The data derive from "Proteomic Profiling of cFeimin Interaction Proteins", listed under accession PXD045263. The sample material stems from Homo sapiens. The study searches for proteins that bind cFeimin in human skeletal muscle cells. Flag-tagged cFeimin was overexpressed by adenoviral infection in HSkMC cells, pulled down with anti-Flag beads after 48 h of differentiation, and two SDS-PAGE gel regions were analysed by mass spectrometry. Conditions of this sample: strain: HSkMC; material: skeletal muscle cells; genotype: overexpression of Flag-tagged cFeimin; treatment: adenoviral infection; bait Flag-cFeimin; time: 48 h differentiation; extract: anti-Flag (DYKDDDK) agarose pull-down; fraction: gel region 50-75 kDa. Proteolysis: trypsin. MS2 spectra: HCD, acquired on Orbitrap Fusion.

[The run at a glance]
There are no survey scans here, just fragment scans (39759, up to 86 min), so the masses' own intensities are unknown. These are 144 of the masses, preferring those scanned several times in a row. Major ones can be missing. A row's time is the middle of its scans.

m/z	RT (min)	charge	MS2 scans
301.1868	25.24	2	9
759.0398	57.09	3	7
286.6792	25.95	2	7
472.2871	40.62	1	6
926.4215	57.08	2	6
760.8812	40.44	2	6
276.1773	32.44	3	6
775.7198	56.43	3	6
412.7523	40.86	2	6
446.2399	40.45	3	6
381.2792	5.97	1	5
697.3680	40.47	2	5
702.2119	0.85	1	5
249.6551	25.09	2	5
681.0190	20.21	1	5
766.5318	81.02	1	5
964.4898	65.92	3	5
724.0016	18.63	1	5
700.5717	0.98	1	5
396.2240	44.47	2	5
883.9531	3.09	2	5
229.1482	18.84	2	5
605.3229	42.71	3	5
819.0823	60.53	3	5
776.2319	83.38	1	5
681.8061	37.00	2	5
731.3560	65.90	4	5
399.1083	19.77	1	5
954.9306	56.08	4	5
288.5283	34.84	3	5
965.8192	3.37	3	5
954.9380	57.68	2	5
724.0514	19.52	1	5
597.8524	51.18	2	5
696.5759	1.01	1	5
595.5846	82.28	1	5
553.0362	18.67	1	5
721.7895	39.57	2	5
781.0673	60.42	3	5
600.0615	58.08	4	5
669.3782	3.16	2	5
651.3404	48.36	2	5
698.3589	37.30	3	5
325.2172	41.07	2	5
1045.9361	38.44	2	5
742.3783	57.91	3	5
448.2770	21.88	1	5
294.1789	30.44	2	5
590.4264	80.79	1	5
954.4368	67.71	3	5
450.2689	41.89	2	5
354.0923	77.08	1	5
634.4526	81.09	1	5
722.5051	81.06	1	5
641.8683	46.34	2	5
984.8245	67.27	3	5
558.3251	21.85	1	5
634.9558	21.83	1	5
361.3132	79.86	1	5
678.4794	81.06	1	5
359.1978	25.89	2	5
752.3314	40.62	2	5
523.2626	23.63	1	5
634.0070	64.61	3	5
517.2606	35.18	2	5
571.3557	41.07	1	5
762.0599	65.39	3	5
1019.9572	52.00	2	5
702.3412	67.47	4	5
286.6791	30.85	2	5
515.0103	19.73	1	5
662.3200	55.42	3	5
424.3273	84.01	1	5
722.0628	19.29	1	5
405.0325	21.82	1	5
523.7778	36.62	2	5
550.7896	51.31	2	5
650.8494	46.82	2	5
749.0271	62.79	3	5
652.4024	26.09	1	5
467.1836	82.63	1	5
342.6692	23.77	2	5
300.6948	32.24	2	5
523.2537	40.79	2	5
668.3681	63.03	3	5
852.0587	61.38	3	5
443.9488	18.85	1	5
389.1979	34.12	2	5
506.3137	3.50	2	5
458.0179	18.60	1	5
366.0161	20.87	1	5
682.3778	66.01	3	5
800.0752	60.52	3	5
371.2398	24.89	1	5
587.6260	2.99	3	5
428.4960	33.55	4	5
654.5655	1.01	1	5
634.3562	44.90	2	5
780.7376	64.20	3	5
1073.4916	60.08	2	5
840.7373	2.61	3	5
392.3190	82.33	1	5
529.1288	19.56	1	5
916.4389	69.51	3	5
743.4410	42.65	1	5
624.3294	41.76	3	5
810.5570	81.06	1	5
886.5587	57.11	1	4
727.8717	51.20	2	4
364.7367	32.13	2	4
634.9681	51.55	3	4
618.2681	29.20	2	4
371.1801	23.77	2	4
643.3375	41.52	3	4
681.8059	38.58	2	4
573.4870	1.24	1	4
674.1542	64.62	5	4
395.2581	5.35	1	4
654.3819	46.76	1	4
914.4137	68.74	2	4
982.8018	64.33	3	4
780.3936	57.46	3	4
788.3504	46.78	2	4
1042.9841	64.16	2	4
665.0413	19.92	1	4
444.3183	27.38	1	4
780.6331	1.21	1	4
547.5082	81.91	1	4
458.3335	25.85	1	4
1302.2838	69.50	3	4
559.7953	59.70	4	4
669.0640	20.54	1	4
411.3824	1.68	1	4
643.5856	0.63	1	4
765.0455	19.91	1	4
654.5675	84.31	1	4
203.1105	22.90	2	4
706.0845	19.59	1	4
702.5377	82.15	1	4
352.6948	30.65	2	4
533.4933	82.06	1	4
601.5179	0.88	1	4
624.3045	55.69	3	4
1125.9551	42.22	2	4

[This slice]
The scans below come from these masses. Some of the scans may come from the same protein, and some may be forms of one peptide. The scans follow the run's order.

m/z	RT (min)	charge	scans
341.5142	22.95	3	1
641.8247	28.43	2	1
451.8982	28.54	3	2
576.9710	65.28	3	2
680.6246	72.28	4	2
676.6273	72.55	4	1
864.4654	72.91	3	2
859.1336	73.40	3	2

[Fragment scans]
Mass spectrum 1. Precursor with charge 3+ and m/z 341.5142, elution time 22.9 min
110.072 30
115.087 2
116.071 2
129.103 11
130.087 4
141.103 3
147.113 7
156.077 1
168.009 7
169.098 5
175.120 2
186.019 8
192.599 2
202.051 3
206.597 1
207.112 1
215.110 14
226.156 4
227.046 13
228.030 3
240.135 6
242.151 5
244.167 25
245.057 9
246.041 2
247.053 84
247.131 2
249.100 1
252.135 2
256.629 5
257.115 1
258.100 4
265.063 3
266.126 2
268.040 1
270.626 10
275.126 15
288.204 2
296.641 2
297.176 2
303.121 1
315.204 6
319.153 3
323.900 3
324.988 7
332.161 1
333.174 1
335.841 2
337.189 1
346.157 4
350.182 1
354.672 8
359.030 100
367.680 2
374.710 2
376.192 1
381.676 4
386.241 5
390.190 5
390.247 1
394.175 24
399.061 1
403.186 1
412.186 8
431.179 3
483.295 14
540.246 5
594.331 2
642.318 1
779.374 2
Peak identities: 147.11 y(1)+ +K, 244.17 y(2)+ +P, 315.20 y(3)+ +A, 386.24 y(4)+ +A, 483.30 y(5)+ +P, 242.15 y(5)++, 374.71 y(7)++ +HQ, 275.13 b(2)+ +HH, 412.19 b(3)+ +H, 206.60 b(3)++, 540.25 b(4)+ +Q, 270.63 b(4)++, 319.15 b(5)++ +P, 354.67 b(6)++ +A, 779.37 b(7)+ +A, 390.19 b(7)++, 129.10 y(1)-H2O+, 130.09 y(1)-NH3+, 226.16 y(2)-H2O+, 594.33 y(6)-NH3+, 257.12 b(2)-H2O+, 394.18 b(3)-H2O+, 346.16 b(6)-NH3++, 381.68 b(7)-NH3++, 247.13 a(2)+, 335.84 precursor-NH3+++, 240.14 int PAA, 337.19 int PAAP, 403.19 int HHQ, 110.07 Imm-H
Interpretation: HHHQPAAPK [99%]

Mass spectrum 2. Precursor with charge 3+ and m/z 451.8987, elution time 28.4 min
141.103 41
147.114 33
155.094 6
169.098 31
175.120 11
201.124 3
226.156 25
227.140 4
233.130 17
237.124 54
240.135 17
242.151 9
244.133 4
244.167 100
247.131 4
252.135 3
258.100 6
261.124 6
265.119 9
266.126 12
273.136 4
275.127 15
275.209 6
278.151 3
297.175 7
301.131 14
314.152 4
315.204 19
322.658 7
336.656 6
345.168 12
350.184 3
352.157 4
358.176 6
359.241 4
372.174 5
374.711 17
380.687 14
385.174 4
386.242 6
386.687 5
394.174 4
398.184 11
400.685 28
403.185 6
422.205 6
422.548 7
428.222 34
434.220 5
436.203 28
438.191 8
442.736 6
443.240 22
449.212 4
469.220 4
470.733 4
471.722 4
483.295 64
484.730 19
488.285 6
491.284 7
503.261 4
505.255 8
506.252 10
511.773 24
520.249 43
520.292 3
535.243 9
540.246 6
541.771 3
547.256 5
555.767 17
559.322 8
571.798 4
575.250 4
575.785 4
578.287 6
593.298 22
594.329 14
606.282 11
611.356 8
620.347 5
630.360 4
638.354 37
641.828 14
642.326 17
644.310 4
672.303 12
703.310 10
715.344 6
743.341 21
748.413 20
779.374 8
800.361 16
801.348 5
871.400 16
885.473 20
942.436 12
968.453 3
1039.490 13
Relative to scan 1, the neutral mass is about 331.15 Da heavier. Shared peaks include scan 1's y(1)+, y(2)+, y(3)+, y(4)+, y(5)+, y(5)++ and y(7)++. Shifted by that mass, divided by the ion's charge: that scan's b(2)+ to 606.28 (b(5)+ here), b(3)+ to 743.34 (b(6)+ here), b(3)++ to 372.17 (b(6)++ here), b(4)+ to 871.40 (b(7)+ here), b(4)++ to 436.20 (b(7)++ here).
Peak identities: 147.11 y(1)+ +K, 244.17 y(2)+ +P, 315.20 y(3)+ +A, 386.24 y(4)+ +A, 483.30 y(5)+ +P, 242.15 y(5)++, 611.36 y(6)+ +Q, 748.41 y(7)+ +H, 374.71 y(7)++, 885.47 y(8)+ +H, 443.24 y(8)++, 511.77 y(9)++ +H, 593.30 y(10)++ +Y, 641.83 y(11)++ +P, 428.22 y(11)+++, 169.10 b(2)+ +AP, 469.22 b(4)+ +YH, 606.28 b(5)+ +H, 743.34 b(6)+ +H, 372.17 b(6)++, 871.40 b(7)+ +Q, 436.20 b(7)++, 968.45 b(8)+ +P, 484.73 b(8)++, 1039.49 b(9)+ +A, 520.25 b(9)++, 555.77 b(10)++ +A, 226.16 y(2)-H2O+, 227.14 y(2)-NH3+, 594.33 y(6)-NH3+, 503.26 y(9)-NH3++, 314.15 b(3)-H2O+, 547.26 b(10)-NH3++, 141.10 a(2)+, 578.29 a(5)+, 715.34 a(6)+, 233.13 int PY-CO, 240.14 int PAA, 247.13 int HH-CO, 261.12 int PY, 266.13 int HQ, 273.14 int YH-CO, 275.13 int HH, 301.13 int YH, 398.18 int PYH, 403.19 int HHQ, 434.22 int HQPA, 438.19 int YHH, 535.24 int PYHH, 540.25 int HHHQ, 575.25 int YHHH, 672.30 int PYHHH, 800.36 int PYHHHQ, 642.33 y(11)++ isotope
Interpretation: APYHHHQPAAPK [99%]

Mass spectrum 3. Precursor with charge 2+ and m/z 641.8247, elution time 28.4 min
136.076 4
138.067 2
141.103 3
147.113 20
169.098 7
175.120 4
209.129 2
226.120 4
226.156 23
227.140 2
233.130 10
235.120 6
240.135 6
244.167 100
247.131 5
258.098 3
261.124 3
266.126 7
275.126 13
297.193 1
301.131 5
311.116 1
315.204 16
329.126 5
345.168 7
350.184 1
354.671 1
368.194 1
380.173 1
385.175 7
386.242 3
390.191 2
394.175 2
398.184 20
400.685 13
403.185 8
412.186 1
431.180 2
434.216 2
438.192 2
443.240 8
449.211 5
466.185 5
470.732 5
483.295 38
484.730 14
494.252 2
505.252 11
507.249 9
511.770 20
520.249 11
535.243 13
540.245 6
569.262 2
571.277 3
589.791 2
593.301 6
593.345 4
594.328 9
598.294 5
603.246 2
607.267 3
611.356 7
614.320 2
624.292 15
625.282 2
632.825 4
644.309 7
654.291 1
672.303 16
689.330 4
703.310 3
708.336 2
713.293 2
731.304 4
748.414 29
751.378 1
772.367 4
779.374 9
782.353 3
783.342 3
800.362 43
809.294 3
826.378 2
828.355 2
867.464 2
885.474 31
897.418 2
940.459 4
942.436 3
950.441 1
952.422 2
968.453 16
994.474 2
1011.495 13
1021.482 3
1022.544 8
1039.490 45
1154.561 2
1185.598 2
Compared with scan 2, this peptide measures about 71.04 Da lighter. Shared peaks include that scan's y(4)+, y(5)+, y(6)+, y(7)+, y(8)+, y(8)++, y(9)++ and y(10)++. Moved by the same mass, divided by the ion's charge: that scan's b(4)+ to 398.18 (b(3)+ here), b(5)+ to 535.24 (b(4)+ here), b(6)+ to 672.30 (b(5)+ here), b(7)+ to 800.36 (b(6)+ here), b(7)++ to 400.69 (b(6)++ here).
Peak identities: 147.11 y(1)+ +K, 244.17 y(2)+ +P, 315.20 y(3)+ +A, 386.24 y(4)+ +A, 483.30 y(5)+ +P, 611.36 y(6)+ +Q, 748.41 y(7)+ +H, 885.47 y(8)+ +H, 443.24 y(8)++, 511.77 y(9)++ +H, 1185.60 y(10)+ +Y, 593.30 y(10)++, 261.12 b(2)+ +PY, 398.18 b(3)+ +H, 535.24 b(4)+ +H, 672.30 b(5)+ +H, 800.36 b(6)+ +Q, 400.69 b(6)++, 897.42 b(7)+ +P, 449.21 b(7)++, 968.45 b(8)+ +A, 484.73 b(8)++, 1039.49 b(9)+ +A, 520.25 b(9)++, 226.16 y(2)-H2O+, 227.14 y(2)-NH3+, 297.19 y(3)-H2O+, 594.33 y(6)-NH3+, 380.17 b(3)-H2O+, 654.29 b(5)-H2O+, 782.35 b(6)-H2O+, 783.34 b(6)-NH3+, 950.44 b(8)-H2O+, 1021.48 b(9)-H2O+, 233.13 a(2)+, 507.25 a(4)+, 644.31 a(5)+, 772.37 a(6)+, 940.46 a(8)+, 1011.50 a(9)+, 632.83 precursor-H2O++, 141.10 int PA-CO, 169.10 int PA, 226.12 int QP, 240.14 int PAA, 247.13 int HH-CO, 266.13 int HQ, 275.13 int HH, 301.13 int YH, 368.19 int QPAA, 403.19 int HHQ, 412.19 int HHH, 434.22 int HQPA, 438.19 int YHH, 540.25 int HHHQ, 136.08 Imm-Y
Interpretation: PYHHHQPAAPK [99%]

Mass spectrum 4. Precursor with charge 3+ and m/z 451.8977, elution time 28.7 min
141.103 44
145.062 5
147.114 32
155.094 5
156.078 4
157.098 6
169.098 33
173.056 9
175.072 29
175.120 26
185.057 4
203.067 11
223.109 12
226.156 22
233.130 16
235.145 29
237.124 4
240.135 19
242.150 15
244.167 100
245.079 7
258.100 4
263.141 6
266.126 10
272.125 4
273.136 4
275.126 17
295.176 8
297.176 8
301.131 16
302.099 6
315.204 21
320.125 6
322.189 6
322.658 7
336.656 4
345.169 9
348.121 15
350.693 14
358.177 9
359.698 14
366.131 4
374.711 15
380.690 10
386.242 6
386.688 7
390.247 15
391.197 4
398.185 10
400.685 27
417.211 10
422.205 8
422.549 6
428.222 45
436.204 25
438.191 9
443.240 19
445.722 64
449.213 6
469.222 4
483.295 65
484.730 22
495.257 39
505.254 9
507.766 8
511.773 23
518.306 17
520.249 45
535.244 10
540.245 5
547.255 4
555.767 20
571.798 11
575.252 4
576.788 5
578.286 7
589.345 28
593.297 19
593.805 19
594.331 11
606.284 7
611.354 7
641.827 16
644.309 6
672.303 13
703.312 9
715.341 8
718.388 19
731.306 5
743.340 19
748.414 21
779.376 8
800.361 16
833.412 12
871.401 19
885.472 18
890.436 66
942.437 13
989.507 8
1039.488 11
The same precursor as scan 2 and at about the same time. Shared peaks include scan 2's y(7)+, y(7)++, y(8)+, y(8)++, y(9)++, y(10)++, y(11)++ and y(11)+++.
Peak identities: 147.11 y(1)+ +K, 244.17 y(2)+ +P, 315.20 y(3)+ +A, 386.24 y(4)+ +A, 483.30 y(5)+ +P, 242.15 y(5)++, 611.35 y(6)+ +Q, 748.41 y(7)+ +H, 374.71 y(7)++, 885.47 y(8)+ +H, 443.24 y(8)++, 511.77 y(9)++ +H, 593.30 y(10)++ +Y, 641.83 y(11)++ +P, 428.22 y(11)+++, 169.10 b(2)+ +AP, 469.22 b(4)+ +YH, 606.28 b(5)+ +H, 743.34 b(6)+ +H, 871.40 b(7)+ +Q, 436.20 b(7)++, 484.73 b(8)++ +P, 1039.49 b(9)+ +A, 520.25 b(9)++, 555.77 b(10)++ +A, 226.16 y(2)-H2O+, 594.33 y(6)-NH3+, 547.26 b(10)-NH3++, 141.10 a(2)+, 578.29 a(5)+, 715.34 a(6)+, 240.14 int PAA, 266.13 int HQ, 273.14 int YH-CO, 275.13 int HH, 301.13 int YH, 398.19 int PYH, 438.19 int YHH, 535.24 int PYHH, 540.25 int HHHQ, 575.25 int YHHH, 672.30 int PYHHH, 800.36 int PYHHHQ
Interpretation: APYHHHQPAAPK [99%]

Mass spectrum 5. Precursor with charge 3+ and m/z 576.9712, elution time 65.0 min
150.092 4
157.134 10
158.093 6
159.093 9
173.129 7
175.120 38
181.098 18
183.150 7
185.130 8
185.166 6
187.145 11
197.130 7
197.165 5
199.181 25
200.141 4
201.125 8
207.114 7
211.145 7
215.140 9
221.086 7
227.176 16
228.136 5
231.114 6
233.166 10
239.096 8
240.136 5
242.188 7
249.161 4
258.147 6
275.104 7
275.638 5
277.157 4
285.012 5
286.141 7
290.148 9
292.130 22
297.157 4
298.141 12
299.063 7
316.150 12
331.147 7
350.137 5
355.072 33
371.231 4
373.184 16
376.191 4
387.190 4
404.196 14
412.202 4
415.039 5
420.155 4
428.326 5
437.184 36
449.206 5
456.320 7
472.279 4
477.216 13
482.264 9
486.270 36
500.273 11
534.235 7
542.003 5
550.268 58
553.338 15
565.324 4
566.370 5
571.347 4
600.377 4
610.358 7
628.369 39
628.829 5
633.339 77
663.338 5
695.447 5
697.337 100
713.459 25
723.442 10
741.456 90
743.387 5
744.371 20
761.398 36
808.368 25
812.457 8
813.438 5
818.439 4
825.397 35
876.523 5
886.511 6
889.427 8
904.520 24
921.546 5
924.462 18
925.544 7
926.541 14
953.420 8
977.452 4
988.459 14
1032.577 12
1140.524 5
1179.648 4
Peak identities: 175.12 y(1)+ +R, 290.15 y(2)+ +D, 437.18 y(3)+ +M[+15.9949], 550.27 y(4)+ +I, 275.64 y(4)++, 697.34 y(5)+ +F, 825.40 y(6)+ +Q, 988.46 y(7)+ +Y, 744.37 y(12)++, 242.19 b(2)+ +KI, 456.32 b(4)+ +TL, 571.35 b(5)+ +N[+0.9840], 628.37 b(6)+ +G, 741.46 b(7)+ +I, 371.23 b(7)++, 904.52 b(8)+ +Y, 1032.58 b(9)+ +Q, 1179.65 b(10)+ +F, 158.09 y(1)-NH3+, 373.18 y(3)-CH4SO+, 420.16 y(3)-NH3+, 486.27 y(4)-CH4SO+, 633.34 y(5)-CH4SO+, 761.40 y(6)-CH4SO+, 808.37 y(6)-NH3+, 404.20 y(6)-H2O++, 924.46 y(7)-CH4SO+, 553.34 b(5)-H2O+, 610.36 b(6)-H2O+, 723.44 b(7)-H2O+, 886.51 b(8)-H2O+, 428.33 a(4)+, 600.38 a(6)+, 713.46 a(7)+, 876.52 a(8)+, 187.15 int IT-CO, 197.13 int IT-H2O, 215.14 int IT, 249.16 int IY-CO, 277.16 int IY, 286.14 int LN[+0.9840]G, 292.13 int YQ, 387.19 int TLN[+0.9840]G, 449.21 int N[+0.9840]GIY
Interpretation: KITLN[+0.9840]GIYQFIM[+15.9949]DR [99%]

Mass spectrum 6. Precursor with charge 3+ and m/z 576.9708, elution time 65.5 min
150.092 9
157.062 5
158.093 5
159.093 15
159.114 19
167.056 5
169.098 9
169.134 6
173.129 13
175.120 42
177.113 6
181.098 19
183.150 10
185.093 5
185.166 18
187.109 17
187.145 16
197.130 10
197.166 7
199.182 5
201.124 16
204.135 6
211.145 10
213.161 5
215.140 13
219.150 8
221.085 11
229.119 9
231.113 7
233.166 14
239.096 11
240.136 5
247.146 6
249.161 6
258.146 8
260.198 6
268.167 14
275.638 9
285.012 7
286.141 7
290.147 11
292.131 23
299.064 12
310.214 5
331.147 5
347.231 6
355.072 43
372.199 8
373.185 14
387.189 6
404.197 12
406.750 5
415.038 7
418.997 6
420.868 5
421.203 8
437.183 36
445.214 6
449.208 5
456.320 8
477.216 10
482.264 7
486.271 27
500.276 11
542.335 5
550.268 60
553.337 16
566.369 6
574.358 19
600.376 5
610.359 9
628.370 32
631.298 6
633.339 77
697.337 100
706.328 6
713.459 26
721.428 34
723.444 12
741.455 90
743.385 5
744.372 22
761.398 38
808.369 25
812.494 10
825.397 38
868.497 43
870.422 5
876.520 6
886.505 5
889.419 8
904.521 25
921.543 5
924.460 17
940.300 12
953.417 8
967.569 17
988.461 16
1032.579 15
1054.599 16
The same precursor as scan 5. Shared peaks include that scan's y(2)+, y(3)+, y(4)+, y(4)++, y(5)+, y(6)+, y(7)+ and y(12)++.
Peak identities: 175.12 y(1)+ +R, 290.15 y(2)+ +D, 437.18 y(3)+ +M[+15.9949], 550.27 y(4)+ +I, 275.64 y(4)++, 697.34 y(5)+ +F, 825.40 y(6)+ +Q, 988.46 y(7)+ +Y, 744.37 y(12)++, 456.32 b(4)+, 628.37 b(6)+ +N[+0.9840]G, 741.46 b(7)+ +I, 904.52 b(8)+ +Y, 1032.58 b(9)+ +Q, 158.09 y(1)-NH3+, 373.19 y(3)-CH4SO+, 486.27 y(4)-CH4SO+, 633.34 y(5)-CH4SO+, 761.40 y(6)-CH4SO+, 808.37 y(6)-NH3+, 404.20 y(6)-H2O++, 924.46 y(7)-CH4SO+, 553.34 b(5)-H2O+, 610.36 b(6)-H2O+, 723.44 b(7)-H2O+, 886.51 b(8)-H2O+, 600.38 a(6)+, 713.46 a(7)+, 876.52 a(8)+, 286.14 int LN[+0.9840]G, 387.19 int TLN[+0.9840]G, 449.21 int N[+0.9840]GIY
Interpretation: KITLN[+0.9840]GIYQFIM[+15.9949]DR [95%]

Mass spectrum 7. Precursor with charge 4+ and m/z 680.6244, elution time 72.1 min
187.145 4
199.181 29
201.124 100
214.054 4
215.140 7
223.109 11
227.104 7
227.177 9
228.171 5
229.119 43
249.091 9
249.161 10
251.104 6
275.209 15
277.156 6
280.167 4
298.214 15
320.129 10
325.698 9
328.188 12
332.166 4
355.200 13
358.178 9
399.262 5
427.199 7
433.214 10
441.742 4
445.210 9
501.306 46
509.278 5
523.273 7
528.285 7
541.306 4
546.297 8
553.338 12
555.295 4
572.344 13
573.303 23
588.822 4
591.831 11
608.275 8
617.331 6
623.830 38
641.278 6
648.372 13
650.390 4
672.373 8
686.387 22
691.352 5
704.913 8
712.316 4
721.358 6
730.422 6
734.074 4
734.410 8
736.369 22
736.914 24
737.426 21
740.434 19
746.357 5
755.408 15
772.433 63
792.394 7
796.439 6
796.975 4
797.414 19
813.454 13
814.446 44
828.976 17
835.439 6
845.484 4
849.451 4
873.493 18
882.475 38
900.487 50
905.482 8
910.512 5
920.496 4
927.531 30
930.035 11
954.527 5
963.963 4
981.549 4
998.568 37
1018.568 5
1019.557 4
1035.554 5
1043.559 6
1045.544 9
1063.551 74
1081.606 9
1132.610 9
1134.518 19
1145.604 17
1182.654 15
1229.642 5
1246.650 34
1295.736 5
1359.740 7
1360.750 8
Peak identities: 275.21 y(2)+ +KK, 501.31 y(4)+ +PE, 572.34 y(5)+ +A, 686.39 y(6)+ +N, 814.45 y(7)+ +Q, 927.53 y(8)+ +I, 998.57 y(9)+ +A, 1145.60 y(10)+ +M[+15.9949], 573.30 y(10)++, 1246.65 y(11)+ +T, 623.83 y(11)++, 1359.74 y(12)+ +I, 736.91 y(13)++ +L, 772.43 y(14)++ +A, 828.98 y(15)++ +I, 910.51 y(16)++ +Y, 1035.55 y(18)++ +YS, 1132.61 y(20)++ +PP, 755.41 y(20)+++, 229.12 b(2)+ +DL, 328.19 b(3)+ +V, 553.34 b(5)+ +KP, 650.39 b(6)+ +P, 325.70 b(6)++, 813.45 b(7)+ +Y, 900.49 b(8)+ +S, 1063.55 b(9)+ +Y, 588.82 b(10)++ +I, 1360.75 b(12)+ +AL, 737.43 b(13)++ +I, 797.41 y(7)-NH3+, 981.55 y(9)-NH3+, 1081.61 y(10)-CH4SO+, 541.31 y(10)-CH4SO++, 1182.65 y(11)-CH4SO+, 591.83 y(11)-CH4SO++, 1295.74 y(12)-CH4SO+, 704.91 y(13)-CH4SO++, 740.43 y(14)-CH4SO++, 796.98 y(15)-CH4SO++, 882.48 b(8)-H2O+, 441.74 b(8)-H2O++, 1045.54 b(9)-H2O+, 523.27 b(9)-H2O++, 672.37 b(12)-NH3++, 201.12 a(2)+, 187.15 int IT-CO, 199.18 int LI-CO, 215.14 int IT, 223.11 int YS-CO, 227.10 int PE, 227.18 int LI, 228.17 int VK, 249.09 int TM[+15.9949], 249.16 int YI-CO, 251.10 int YS, 277.16 int YI, 298.21 int IAL, 320.13 int TM[+15.9949]A, 332.17 int M[+15.9949]AI, 355.20 int PEK, 358.18 int PPY, 399.26 int ALIT, 433.21 int ITM[+15.9949]A, 445.21 int PPYS, 608.28 int PPYSY, 721.36 int PPYSYI
Interpretation: DLVKPPYSYIALITM[+15.9949]AIQNAPEKK [99%]

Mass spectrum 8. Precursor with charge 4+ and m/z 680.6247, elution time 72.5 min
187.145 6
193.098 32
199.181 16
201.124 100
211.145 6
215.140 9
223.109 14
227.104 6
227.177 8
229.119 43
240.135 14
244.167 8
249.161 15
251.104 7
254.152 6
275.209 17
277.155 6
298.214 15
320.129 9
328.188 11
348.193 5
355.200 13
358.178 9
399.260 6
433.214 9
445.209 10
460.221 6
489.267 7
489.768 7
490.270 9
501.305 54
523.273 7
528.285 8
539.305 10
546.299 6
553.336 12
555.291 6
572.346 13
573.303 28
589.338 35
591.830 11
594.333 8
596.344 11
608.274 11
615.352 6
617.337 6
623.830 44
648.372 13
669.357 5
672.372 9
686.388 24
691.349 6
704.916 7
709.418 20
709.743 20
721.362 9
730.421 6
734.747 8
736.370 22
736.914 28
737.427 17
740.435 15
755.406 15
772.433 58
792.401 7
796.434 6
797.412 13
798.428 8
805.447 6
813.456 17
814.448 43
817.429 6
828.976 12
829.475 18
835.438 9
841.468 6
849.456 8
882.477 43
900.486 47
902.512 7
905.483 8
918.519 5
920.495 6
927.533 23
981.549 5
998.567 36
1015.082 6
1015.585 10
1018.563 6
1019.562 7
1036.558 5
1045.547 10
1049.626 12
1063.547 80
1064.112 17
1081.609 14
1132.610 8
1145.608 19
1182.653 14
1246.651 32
Same precursor as scan 7 and at about the same time. Shared peaks include that scan's y(10)++, y(11)+, y(11)++, y(13)++, y(14)++, y(15)++, y(20)++ and y(20)+++.
Peak identities: 275.21 y(2)+ +KK, 501.31 y(4)+ +PE, 572.35 y(5)+ +A, 686.39 y(6)+ +N, 814.45 y(7)+ +Q, 927.53 y(8)+ +I, 998.57 y(9)+ +A, 1145.61 y(10)+ +M[+15.9949], 573.30 y(10)++, 1246.65 y(11)+ +T, 623.83 y(11)++, 736.91 y(13)++ +LI, 772.43 y(14)++ +A, 828.98 y(15)++ +I, 1132.61 y(20)++, 755.41 y(20)+++, 229.12 b(2)+ +DL, 328.19 b(3)+ +V, 553.34 b(5)+ +KP, 813.46 b(7)+ +PY, 900.49 b(8)+ +S, 1063.55 b(9)+ +Y, 737.43 b(13)++, 669.36 y(6)-NH3+, 797.41 y(7)-NH3+, 981.55 y(9)-NH3+, 1081.61 y(10)-CH4SO+, 1182.65 y(11)-CH4SO+, 591.83 y(11)-CH4SO++, 704.92 y(13)-CH4SO++, 740.44 y(14)-CH4SO++, 796.43 b(7)-NH3+, 882.48 b(8)-H2O+, 1045.55 b(9)-H2O+, 523.27 b(9)-H2O++, 672.37 b(12)-NH3++, 201.12 a(2)+, 187.15 int IT-CO, 199.18 int LI-CO, 215.14 int IT, 223.11 int YS-CO, 227.10 int PE, 227.18 int LI, 249.16 int YI-CO, 251.10 int YS, 277.16 int YI, 298.21 int IAL, 320.13 int TM[+15.9949]A, 348.19 int YIA, 355.20 int PEK, 358.18 int PPY, 399.26 int ALIT, 433.21 int ITM[+15.9949]A, 445.21 int PPYS, 608.27 int PPYSY, 721.36 int PPYSYI, 829.48 y(15)++ isotope
Interpretation: DLVKPPYSYIALITM[+15.9949]AIQNAPEKK [99%]

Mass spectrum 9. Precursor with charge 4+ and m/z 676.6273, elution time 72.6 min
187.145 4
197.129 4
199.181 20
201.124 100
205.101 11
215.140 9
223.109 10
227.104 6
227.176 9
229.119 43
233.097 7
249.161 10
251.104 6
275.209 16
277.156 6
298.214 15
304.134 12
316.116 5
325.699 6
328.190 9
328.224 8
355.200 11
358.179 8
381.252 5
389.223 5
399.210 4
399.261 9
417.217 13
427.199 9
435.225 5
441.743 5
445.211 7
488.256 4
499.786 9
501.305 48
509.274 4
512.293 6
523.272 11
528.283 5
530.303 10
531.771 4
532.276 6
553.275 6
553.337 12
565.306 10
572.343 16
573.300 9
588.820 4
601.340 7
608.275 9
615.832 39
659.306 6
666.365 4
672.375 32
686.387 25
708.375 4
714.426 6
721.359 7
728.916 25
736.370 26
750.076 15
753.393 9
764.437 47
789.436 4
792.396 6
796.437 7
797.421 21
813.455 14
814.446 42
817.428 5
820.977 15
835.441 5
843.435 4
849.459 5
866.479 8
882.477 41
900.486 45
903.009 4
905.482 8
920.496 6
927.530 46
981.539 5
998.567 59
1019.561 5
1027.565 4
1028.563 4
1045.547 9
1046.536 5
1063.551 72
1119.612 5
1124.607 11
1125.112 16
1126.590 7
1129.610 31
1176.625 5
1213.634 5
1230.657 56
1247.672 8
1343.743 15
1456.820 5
Against scan 7, this peptide measures about 15.99 Da lighter. Shared peaks include that scan's b(10)++, y(2)+, y(4)+, y(5)+, y(6)+, y(7)+, y(8)+ and y(9)+. Moved by the same mass, divided by the ion's charge: that scan's y(10)+ to 1129.61, y(10)++ to 565.31, y(11)+ to 1230.66, y(11)++ to 615.83, y(12)+ to 1343.74.
Peak identities: 275.21 y(2)+ +KK, 501.31 y(4)+ +PE, 572.34 y(5)+ +A, 686.39 y(6)+ +N, 814.45 y(7)+ +Q, 927.53 y(8)+ +I, 998.57 y(9)+ +A, 499.79 y(9)++, 1129.61 y(10)+ +M, 565.31 y(10)++, 1230.66 y(11)+ +T, 615.83 y(11)++, 1343.74 y(12)+ +I, 672.38 y(12)++, 1456.82 y(13)+ +L, 728.92 y(13)++, 764.44 y(14)++ +A, 820.98 y(15)++ +I, 1027.57 y(18)++ +YSY, 1124.61 y(20)++ +PP, 750.08 y(20)+++, 229.12 b(2)+ +DL, 328.19 b(3)+ +V, 553.34 b(5)+ +KP, 325.70 b(6)++ +P, 813.46 b(7)+ +Y, 900.49 b(8)+ +S, 1063.55 b(9)+ +Y, 532.28 b(9)++, 1176.63 b(10)+ +I, 588.82 b(10)++, 1247.67 b(11)+ +A, 797.42 y(7)-NH3+, 399.21 y(7)-NH3++, 981.54 y(9)-NH3+, 1213.63 y(11)-NH3+, 882.48 b(8)-H2O+, 441.74 b(8)-H2O++, 1045.55 b(9)-H2O+, 523.27 b(9)-H2O++, 201.12 a(2)+, 187.15 int IT-CO, 197.13 int IT-H2O, 199.18 int LI-CO, 205.10 int TM-CO, 215.14 int IT, 223.11 int YS-CO, 227.10 int PE, 227.18 int LI, 233.10 int TM, 249.16 int YI-CO, 251.10 int YS, 277.16 int YI, 298.21 int IAL, 304.13 int TMA, 328.22 int LIT, 355.20 int PEK, 358.18 int PPY, 399.26 int ALIT, 417.22 int ITMA, 435.23 int SYIA, 445.21 int PPYS, 608.28 int PPYSY, 721.36 int PPYSYI, 1125.11 y(20)++ isotope
Interpretation: DLVKPPYSYIALITMAIQNAPEKK [99%]

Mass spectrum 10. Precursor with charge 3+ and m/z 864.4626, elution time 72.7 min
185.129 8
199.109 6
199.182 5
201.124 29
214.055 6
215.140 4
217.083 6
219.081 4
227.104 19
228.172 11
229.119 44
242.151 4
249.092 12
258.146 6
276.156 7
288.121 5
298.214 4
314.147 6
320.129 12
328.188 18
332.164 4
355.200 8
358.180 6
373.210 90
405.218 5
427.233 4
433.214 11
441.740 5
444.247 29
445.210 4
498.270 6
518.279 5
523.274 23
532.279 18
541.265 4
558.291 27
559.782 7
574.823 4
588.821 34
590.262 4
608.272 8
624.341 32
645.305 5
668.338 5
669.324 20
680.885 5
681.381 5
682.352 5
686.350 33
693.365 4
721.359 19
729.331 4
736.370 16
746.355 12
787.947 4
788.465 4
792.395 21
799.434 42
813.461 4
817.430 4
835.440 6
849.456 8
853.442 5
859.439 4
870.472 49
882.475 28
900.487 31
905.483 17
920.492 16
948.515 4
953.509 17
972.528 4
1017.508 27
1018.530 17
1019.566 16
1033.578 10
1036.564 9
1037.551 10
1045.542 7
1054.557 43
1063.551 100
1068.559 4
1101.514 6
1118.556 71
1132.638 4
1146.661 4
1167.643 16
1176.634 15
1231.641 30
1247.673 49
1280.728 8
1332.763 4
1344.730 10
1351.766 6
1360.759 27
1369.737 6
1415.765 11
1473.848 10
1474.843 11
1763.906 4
Relative to scan 7, the neutral mass is about 128.10 Da lighter. Shared peaks include scan 7's b(2)+, b(3)+, b(7)+, b(8)+, b(9)+, b(10)++ and b(12)+. Moved by the same mass: that scan's y(4)+ to 373.21 (y(3)+ here), y(5)+ to 444.25 (y(4)+ here), y(6)+ to 558.29 (y(5)+ here), y(7)+ to 686.35 (y(6)+ here), y(8)+ to 799.43 (y(7)+ here).
Peak identities: 276.16 y(2)+ +EK, 373.21 y(3)+ +P, 444.25 y(4)+ +A, 558.29 y(5)+ +N, 686.35 y(6)+ +Q, 799.43 y(7)+ +I, 870.47 y(8)+ +A, 1017.51 y(9)+ +M[+15.9949], 1118.56 y(10)+ +T, 559.78 y(10)++, 1231.64 y(11)+ +I, 1344.73 y(12)+ +L, 1415.77 y(13)+ +A, 1068.56 y(19)++, 229.12 b(2)+ +DL, 328.19 b(3)+ +V, 813.46 b(7)+, 900.49 b(8)+ +S, 1063.55 b(9)+ +Y, 532.28 b(9)++, 1176.63 b(10)+ +I, 588.82 b(10)++, 1247.67 b(11)+ +A, 624.34 b(11)++, 1360.76 b(12)+ +L, 680.89 b(12)++, 1473.85 b(13)+ +I, 787.95 b(14)++ +T, 258.15 y(2)-H2O+, 355.20 y(3)-H2O+, 541.27 y(5)-NH3+, 668.34 y(6)-H2O+, 669.32 y(6)-NH3+, 853.44 y(8)-NH3+, 953.51 y(9)-CH4SO+, 1054.56 y(10)-CH4SO+, 1167.64 y(11)-CH4SO+, 1280.73 y(12)-CH4SO+, 1351.77 y(13)-CH4SO+, 1036.56 y(19)-CH4SO++, 882.48 b(8)-H2O+, 441.74 b(8)-H2O++, 1045.54 b(9)-H2O+, 523.27 b(9)-H2O++, 201.12 a(2)+, 1332.76 a(12)+, 185.13 int IA, 199.11 int PE-CO, 215.14 int IT, 219.08 int M[+15.9949]A, 227.10 int PE, 228.17 int VK, 242.15 int IQ, 249.09 int TM[+15.9949], 298.21 int IAL, 314.15 int QNA, 320.13 int TM[+15.9949]A, 332.16 int M[+15.9949]AI, 358.18 int PPY, 427.23 int AIQN, 433.21 int ITM[+15.9949]A, 445.21 int PPYS, 608.27 int PPYSY, 721.36 int PPYSYI, 681.38 b(12)++ isotope, 1474.84 b(13)+ isotope
Interpretation: DLVKPPYSYIALITM[+15.9949]AIQNAPEK [99%]

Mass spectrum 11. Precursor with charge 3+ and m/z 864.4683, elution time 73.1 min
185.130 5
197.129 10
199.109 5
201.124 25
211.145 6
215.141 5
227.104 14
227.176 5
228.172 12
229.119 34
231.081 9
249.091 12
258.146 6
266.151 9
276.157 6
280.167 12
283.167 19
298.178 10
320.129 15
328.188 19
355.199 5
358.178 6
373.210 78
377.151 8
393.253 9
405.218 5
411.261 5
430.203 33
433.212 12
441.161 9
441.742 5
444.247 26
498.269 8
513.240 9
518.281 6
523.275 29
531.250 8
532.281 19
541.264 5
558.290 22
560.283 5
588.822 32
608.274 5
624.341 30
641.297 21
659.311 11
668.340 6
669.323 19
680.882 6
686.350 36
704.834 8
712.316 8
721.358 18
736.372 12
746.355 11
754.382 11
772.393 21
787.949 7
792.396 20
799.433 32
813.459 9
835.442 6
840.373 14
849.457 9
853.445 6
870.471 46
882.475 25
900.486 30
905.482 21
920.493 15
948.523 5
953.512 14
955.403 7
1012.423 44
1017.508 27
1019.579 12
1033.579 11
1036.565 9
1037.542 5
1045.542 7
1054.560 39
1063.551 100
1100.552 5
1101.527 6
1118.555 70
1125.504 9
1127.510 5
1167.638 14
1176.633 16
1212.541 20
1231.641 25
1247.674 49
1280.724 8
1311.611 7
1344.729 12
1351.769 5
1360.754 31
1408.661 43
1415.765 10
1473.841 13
The same precursor as scan 10 and at about the same time. The peaks in common include scan 10's y(6)+, y(7)+, y(8)+, y(9)+, y(10)+, y(11)+, y(12)+ and y(13)+.
Peak identities: 276.16 y(2)+ +EK, 373.21 y(3)+ +P, 444.25 y(4)+ +A, 558.29 y(5)+ +N, 686.35 y(6)+ +Q, 799.43 y(7)+ +I, 870.47 y(8)+ +A, 1017.51 y(9)+ +M[+15.9949], 1118.56 y(10)+ +T, 1231.64 y(11)+ +I, 1344.73 y(12)+ +L, 1415.77 y(13)+ +A, 229.12 b(2)+ +DL, 328.19 b(3)+ +V, 813.46 b(7)+, 900.49 b(8)+ +S, 1063.55 b(9)+ +Y, 532.28 b(9)++, 1176.63 b(10)+ +I, 588.82 b(10)++, 1247.67 b(11)+ +A, 624.34 b(11)++, 1360.75 b(12)+ +L, 680.88 b(12)++, 1473.84 b(13)+ +I, 787.95 b(14)++ +T, 258.15 y(2)-H2O+, 355.20 y(3)-H2O+, 541.26 y(5)-NH3+, 668.34 y(6)-H2O+, 669.32 y(6)-NH3+, 853.45 y(8)-NH3+, 953.51 y(9)-CH4SO+, 1054.56 y(10)-CH4SO+, 1100.55 y(10)-H2O+, 1101.53 y(10)-NH3+, 1167.64 y(11)-CH4SO+, 1280.72 y(12)-CH4SO+, 1351.77 y(13)-CH4SO+, 882.48 b(8)-H2O+, 441.74 b(8)-H2O++, 1045.54 b(9)-H2O+, 523.28 b(9)-H2O++, 201.12 a(2)+, 185.13 int IA, 197.13 int IT-H2O, 199.11 int PE-CO, 215.14 int IT, 227.10 int PE, 227.18 int LI, 228.17 int VK, 231.08 int TM[+15.9949]-H2O, 249.09 int TM[+15.9949], 320.13 int TM[+15.9949]A, 358.18 int PPY, 433.21 int ITM[+15.9949]A, 608.27 int PPYSY, 721.36 int PPYSYI
Interpretation: DLVKPPYSYIALITM[+15.9949]AIQNAPEK [99%]

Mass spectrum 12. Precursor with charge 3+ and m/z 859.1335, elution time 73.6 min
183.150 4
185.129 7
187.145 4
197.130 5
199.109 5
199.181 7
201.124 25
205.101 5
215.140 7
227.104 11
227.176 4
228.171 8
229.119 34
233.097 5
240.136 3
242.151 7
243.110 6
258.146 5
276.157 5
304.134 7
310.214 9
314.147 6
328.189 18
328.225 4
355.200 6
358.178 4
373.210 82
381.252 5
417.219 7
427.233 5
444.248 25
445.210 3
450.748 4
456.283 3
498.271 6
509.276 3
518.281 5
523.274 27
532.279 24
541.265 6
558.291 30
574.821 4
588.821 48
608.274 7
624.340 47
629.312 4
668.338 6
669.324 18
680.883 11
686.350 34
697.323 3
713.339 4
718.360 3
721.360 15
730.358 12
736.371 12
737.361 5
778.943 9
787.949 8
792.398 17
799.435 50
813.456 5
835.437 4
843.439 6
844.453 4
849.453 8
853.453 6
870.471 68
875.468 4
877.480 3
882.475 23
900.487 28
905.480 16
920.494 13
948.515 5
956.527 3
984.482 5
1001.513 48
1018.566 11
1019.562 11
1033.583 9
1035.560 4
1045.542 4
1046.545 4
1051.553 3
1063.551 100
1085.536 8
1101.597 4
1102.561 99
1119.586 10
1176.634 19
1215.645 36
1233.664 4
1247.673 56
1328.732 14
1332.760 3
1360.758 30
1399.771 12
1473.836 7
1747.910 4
Relative to scan 10, this peptide measures about 15.99 Da lighter. Recurring here: scan 10's b(14)++, y(2)+, y(3)+, y(4)+, y(5)+, y(6)+, y(7)+ and y(8)+. Shifted by that mass: that scan's y(9)+ to 1001.51, y(10)+ to 1102.56, y(11)+ to 1215.65, y(12)+ to 1328.73, y(13)+ to 1399.77.
Peak identities: 276.16 y(2)+ +EK, 373.21 y(3)+ +P, 444.25 y(4)+ +A, 558.29 y(5)+ +N, 686.35 y(6)+ +Q, 799.44 y(7)+ +I, 870.47 y(8)+ +A, 1001.51 y(9)+ +M, 1102.56 y(10)+ +T, 1215.65 y(11)+ +I, 1328.73 y(12)+ +L, 1399.77 y(13)+ +A, 229.12 b(2)+ +DL, 328.19 b(3)+ +V, 456.28 b(4)+ +K, 813.46 b(7)+ +PPY, 900.49 b(8)+ +S, 450.75 b(8)++, 1063.55 b(9)+ +Y, 532.28 b(9)++, 1176.63 b(10)+ +I, 588.82 b(10)++, 1247.67 b(11)+ +A, 624.34 b(11)++, 1360.76 b(12)+ +L, 680.88 b(12)++, 1473.84 b(13)+ +I, 787.95 b(14)++ +T, 258.15 y(2)-H2O+, 355.20 y(3)-H2O+, 541.27 y(5)-NH3+, 668.34 y(6)-H2O+, 669.32 y(6)-NH3+, 984.48 y(9)-NH3+, 1085.54 y(10)-NH3+, 1051.55 y(19)-H2O++, 882.48 b(8)-H2O+, 1045.54 b(9)-H2O+, 523.27 b(9)-H2O++, 778.94 b(14)-H2O++, 201.12 a(2)+, 1035.56 a(9)+, 1332.76 a(12)+, 185.13 int IA, 187.15 int IT-CO, 197.13 int IT-H2O, 199.11 int PE-CO, 199.18 int LI-CO, 205.10 int TM-CO, 215.14 int IT, 227.10 int PE, 227.18 int LI, 228.17 int VK, 233.10 int TM, 242.15 int IQ, 243.11 int QN, 304.13 int TMA, 310.21 int LIT-H2O, 314.15 int QNA, 328.23 int LIT, 358.18 int PPY, 417.22 int ITMA, 427.23 int AIQN, 445.21 int PPYS, 608.27 int PPYSY, 721.36 int PPYSYI, 1046.55 b(9)-H2O+ isotope
Interpretation: DLVKPPYSYIALITMAIQNAPEK [99%]

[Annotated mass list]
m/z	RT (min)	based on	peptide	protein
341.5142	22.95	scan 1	HHHQPAAPK	FOXC2
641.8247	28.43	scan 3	PYHHHQPAAPK	FOXC2
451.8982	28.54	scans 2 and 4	APYHHHQPAAPK	FOXC2
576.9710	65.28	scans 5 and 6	KITLN[+0.9840]GIYQFIM[+15.9949]DR	FOXC2 (or a close relative)
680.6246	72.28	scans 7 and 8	DLVKPPYSYIALITM[+15.9949]AIQNAPEKK	FOXC2
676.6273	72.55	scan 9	DLVKPPYSYIALITMAIQNAPEKK	FOXC2
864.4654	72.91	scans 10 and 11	DLVKPPYSYIALITM[+15.9949]AIQNAPEK	FOXC2
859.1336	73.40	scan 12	DLVKPPYSYIALITMAIQNAPEK	FOXC2

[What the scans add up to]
- Scans 1, 2, 3, 4, 5, 6, 7, 8, 9, 10, 11 and 12: 6 peptides of Forkhead box protein C2 (FOXC2, Q99958). These scans cover residues 57-105 of its 501 residues. 1 of the peptides could also come from a close relative.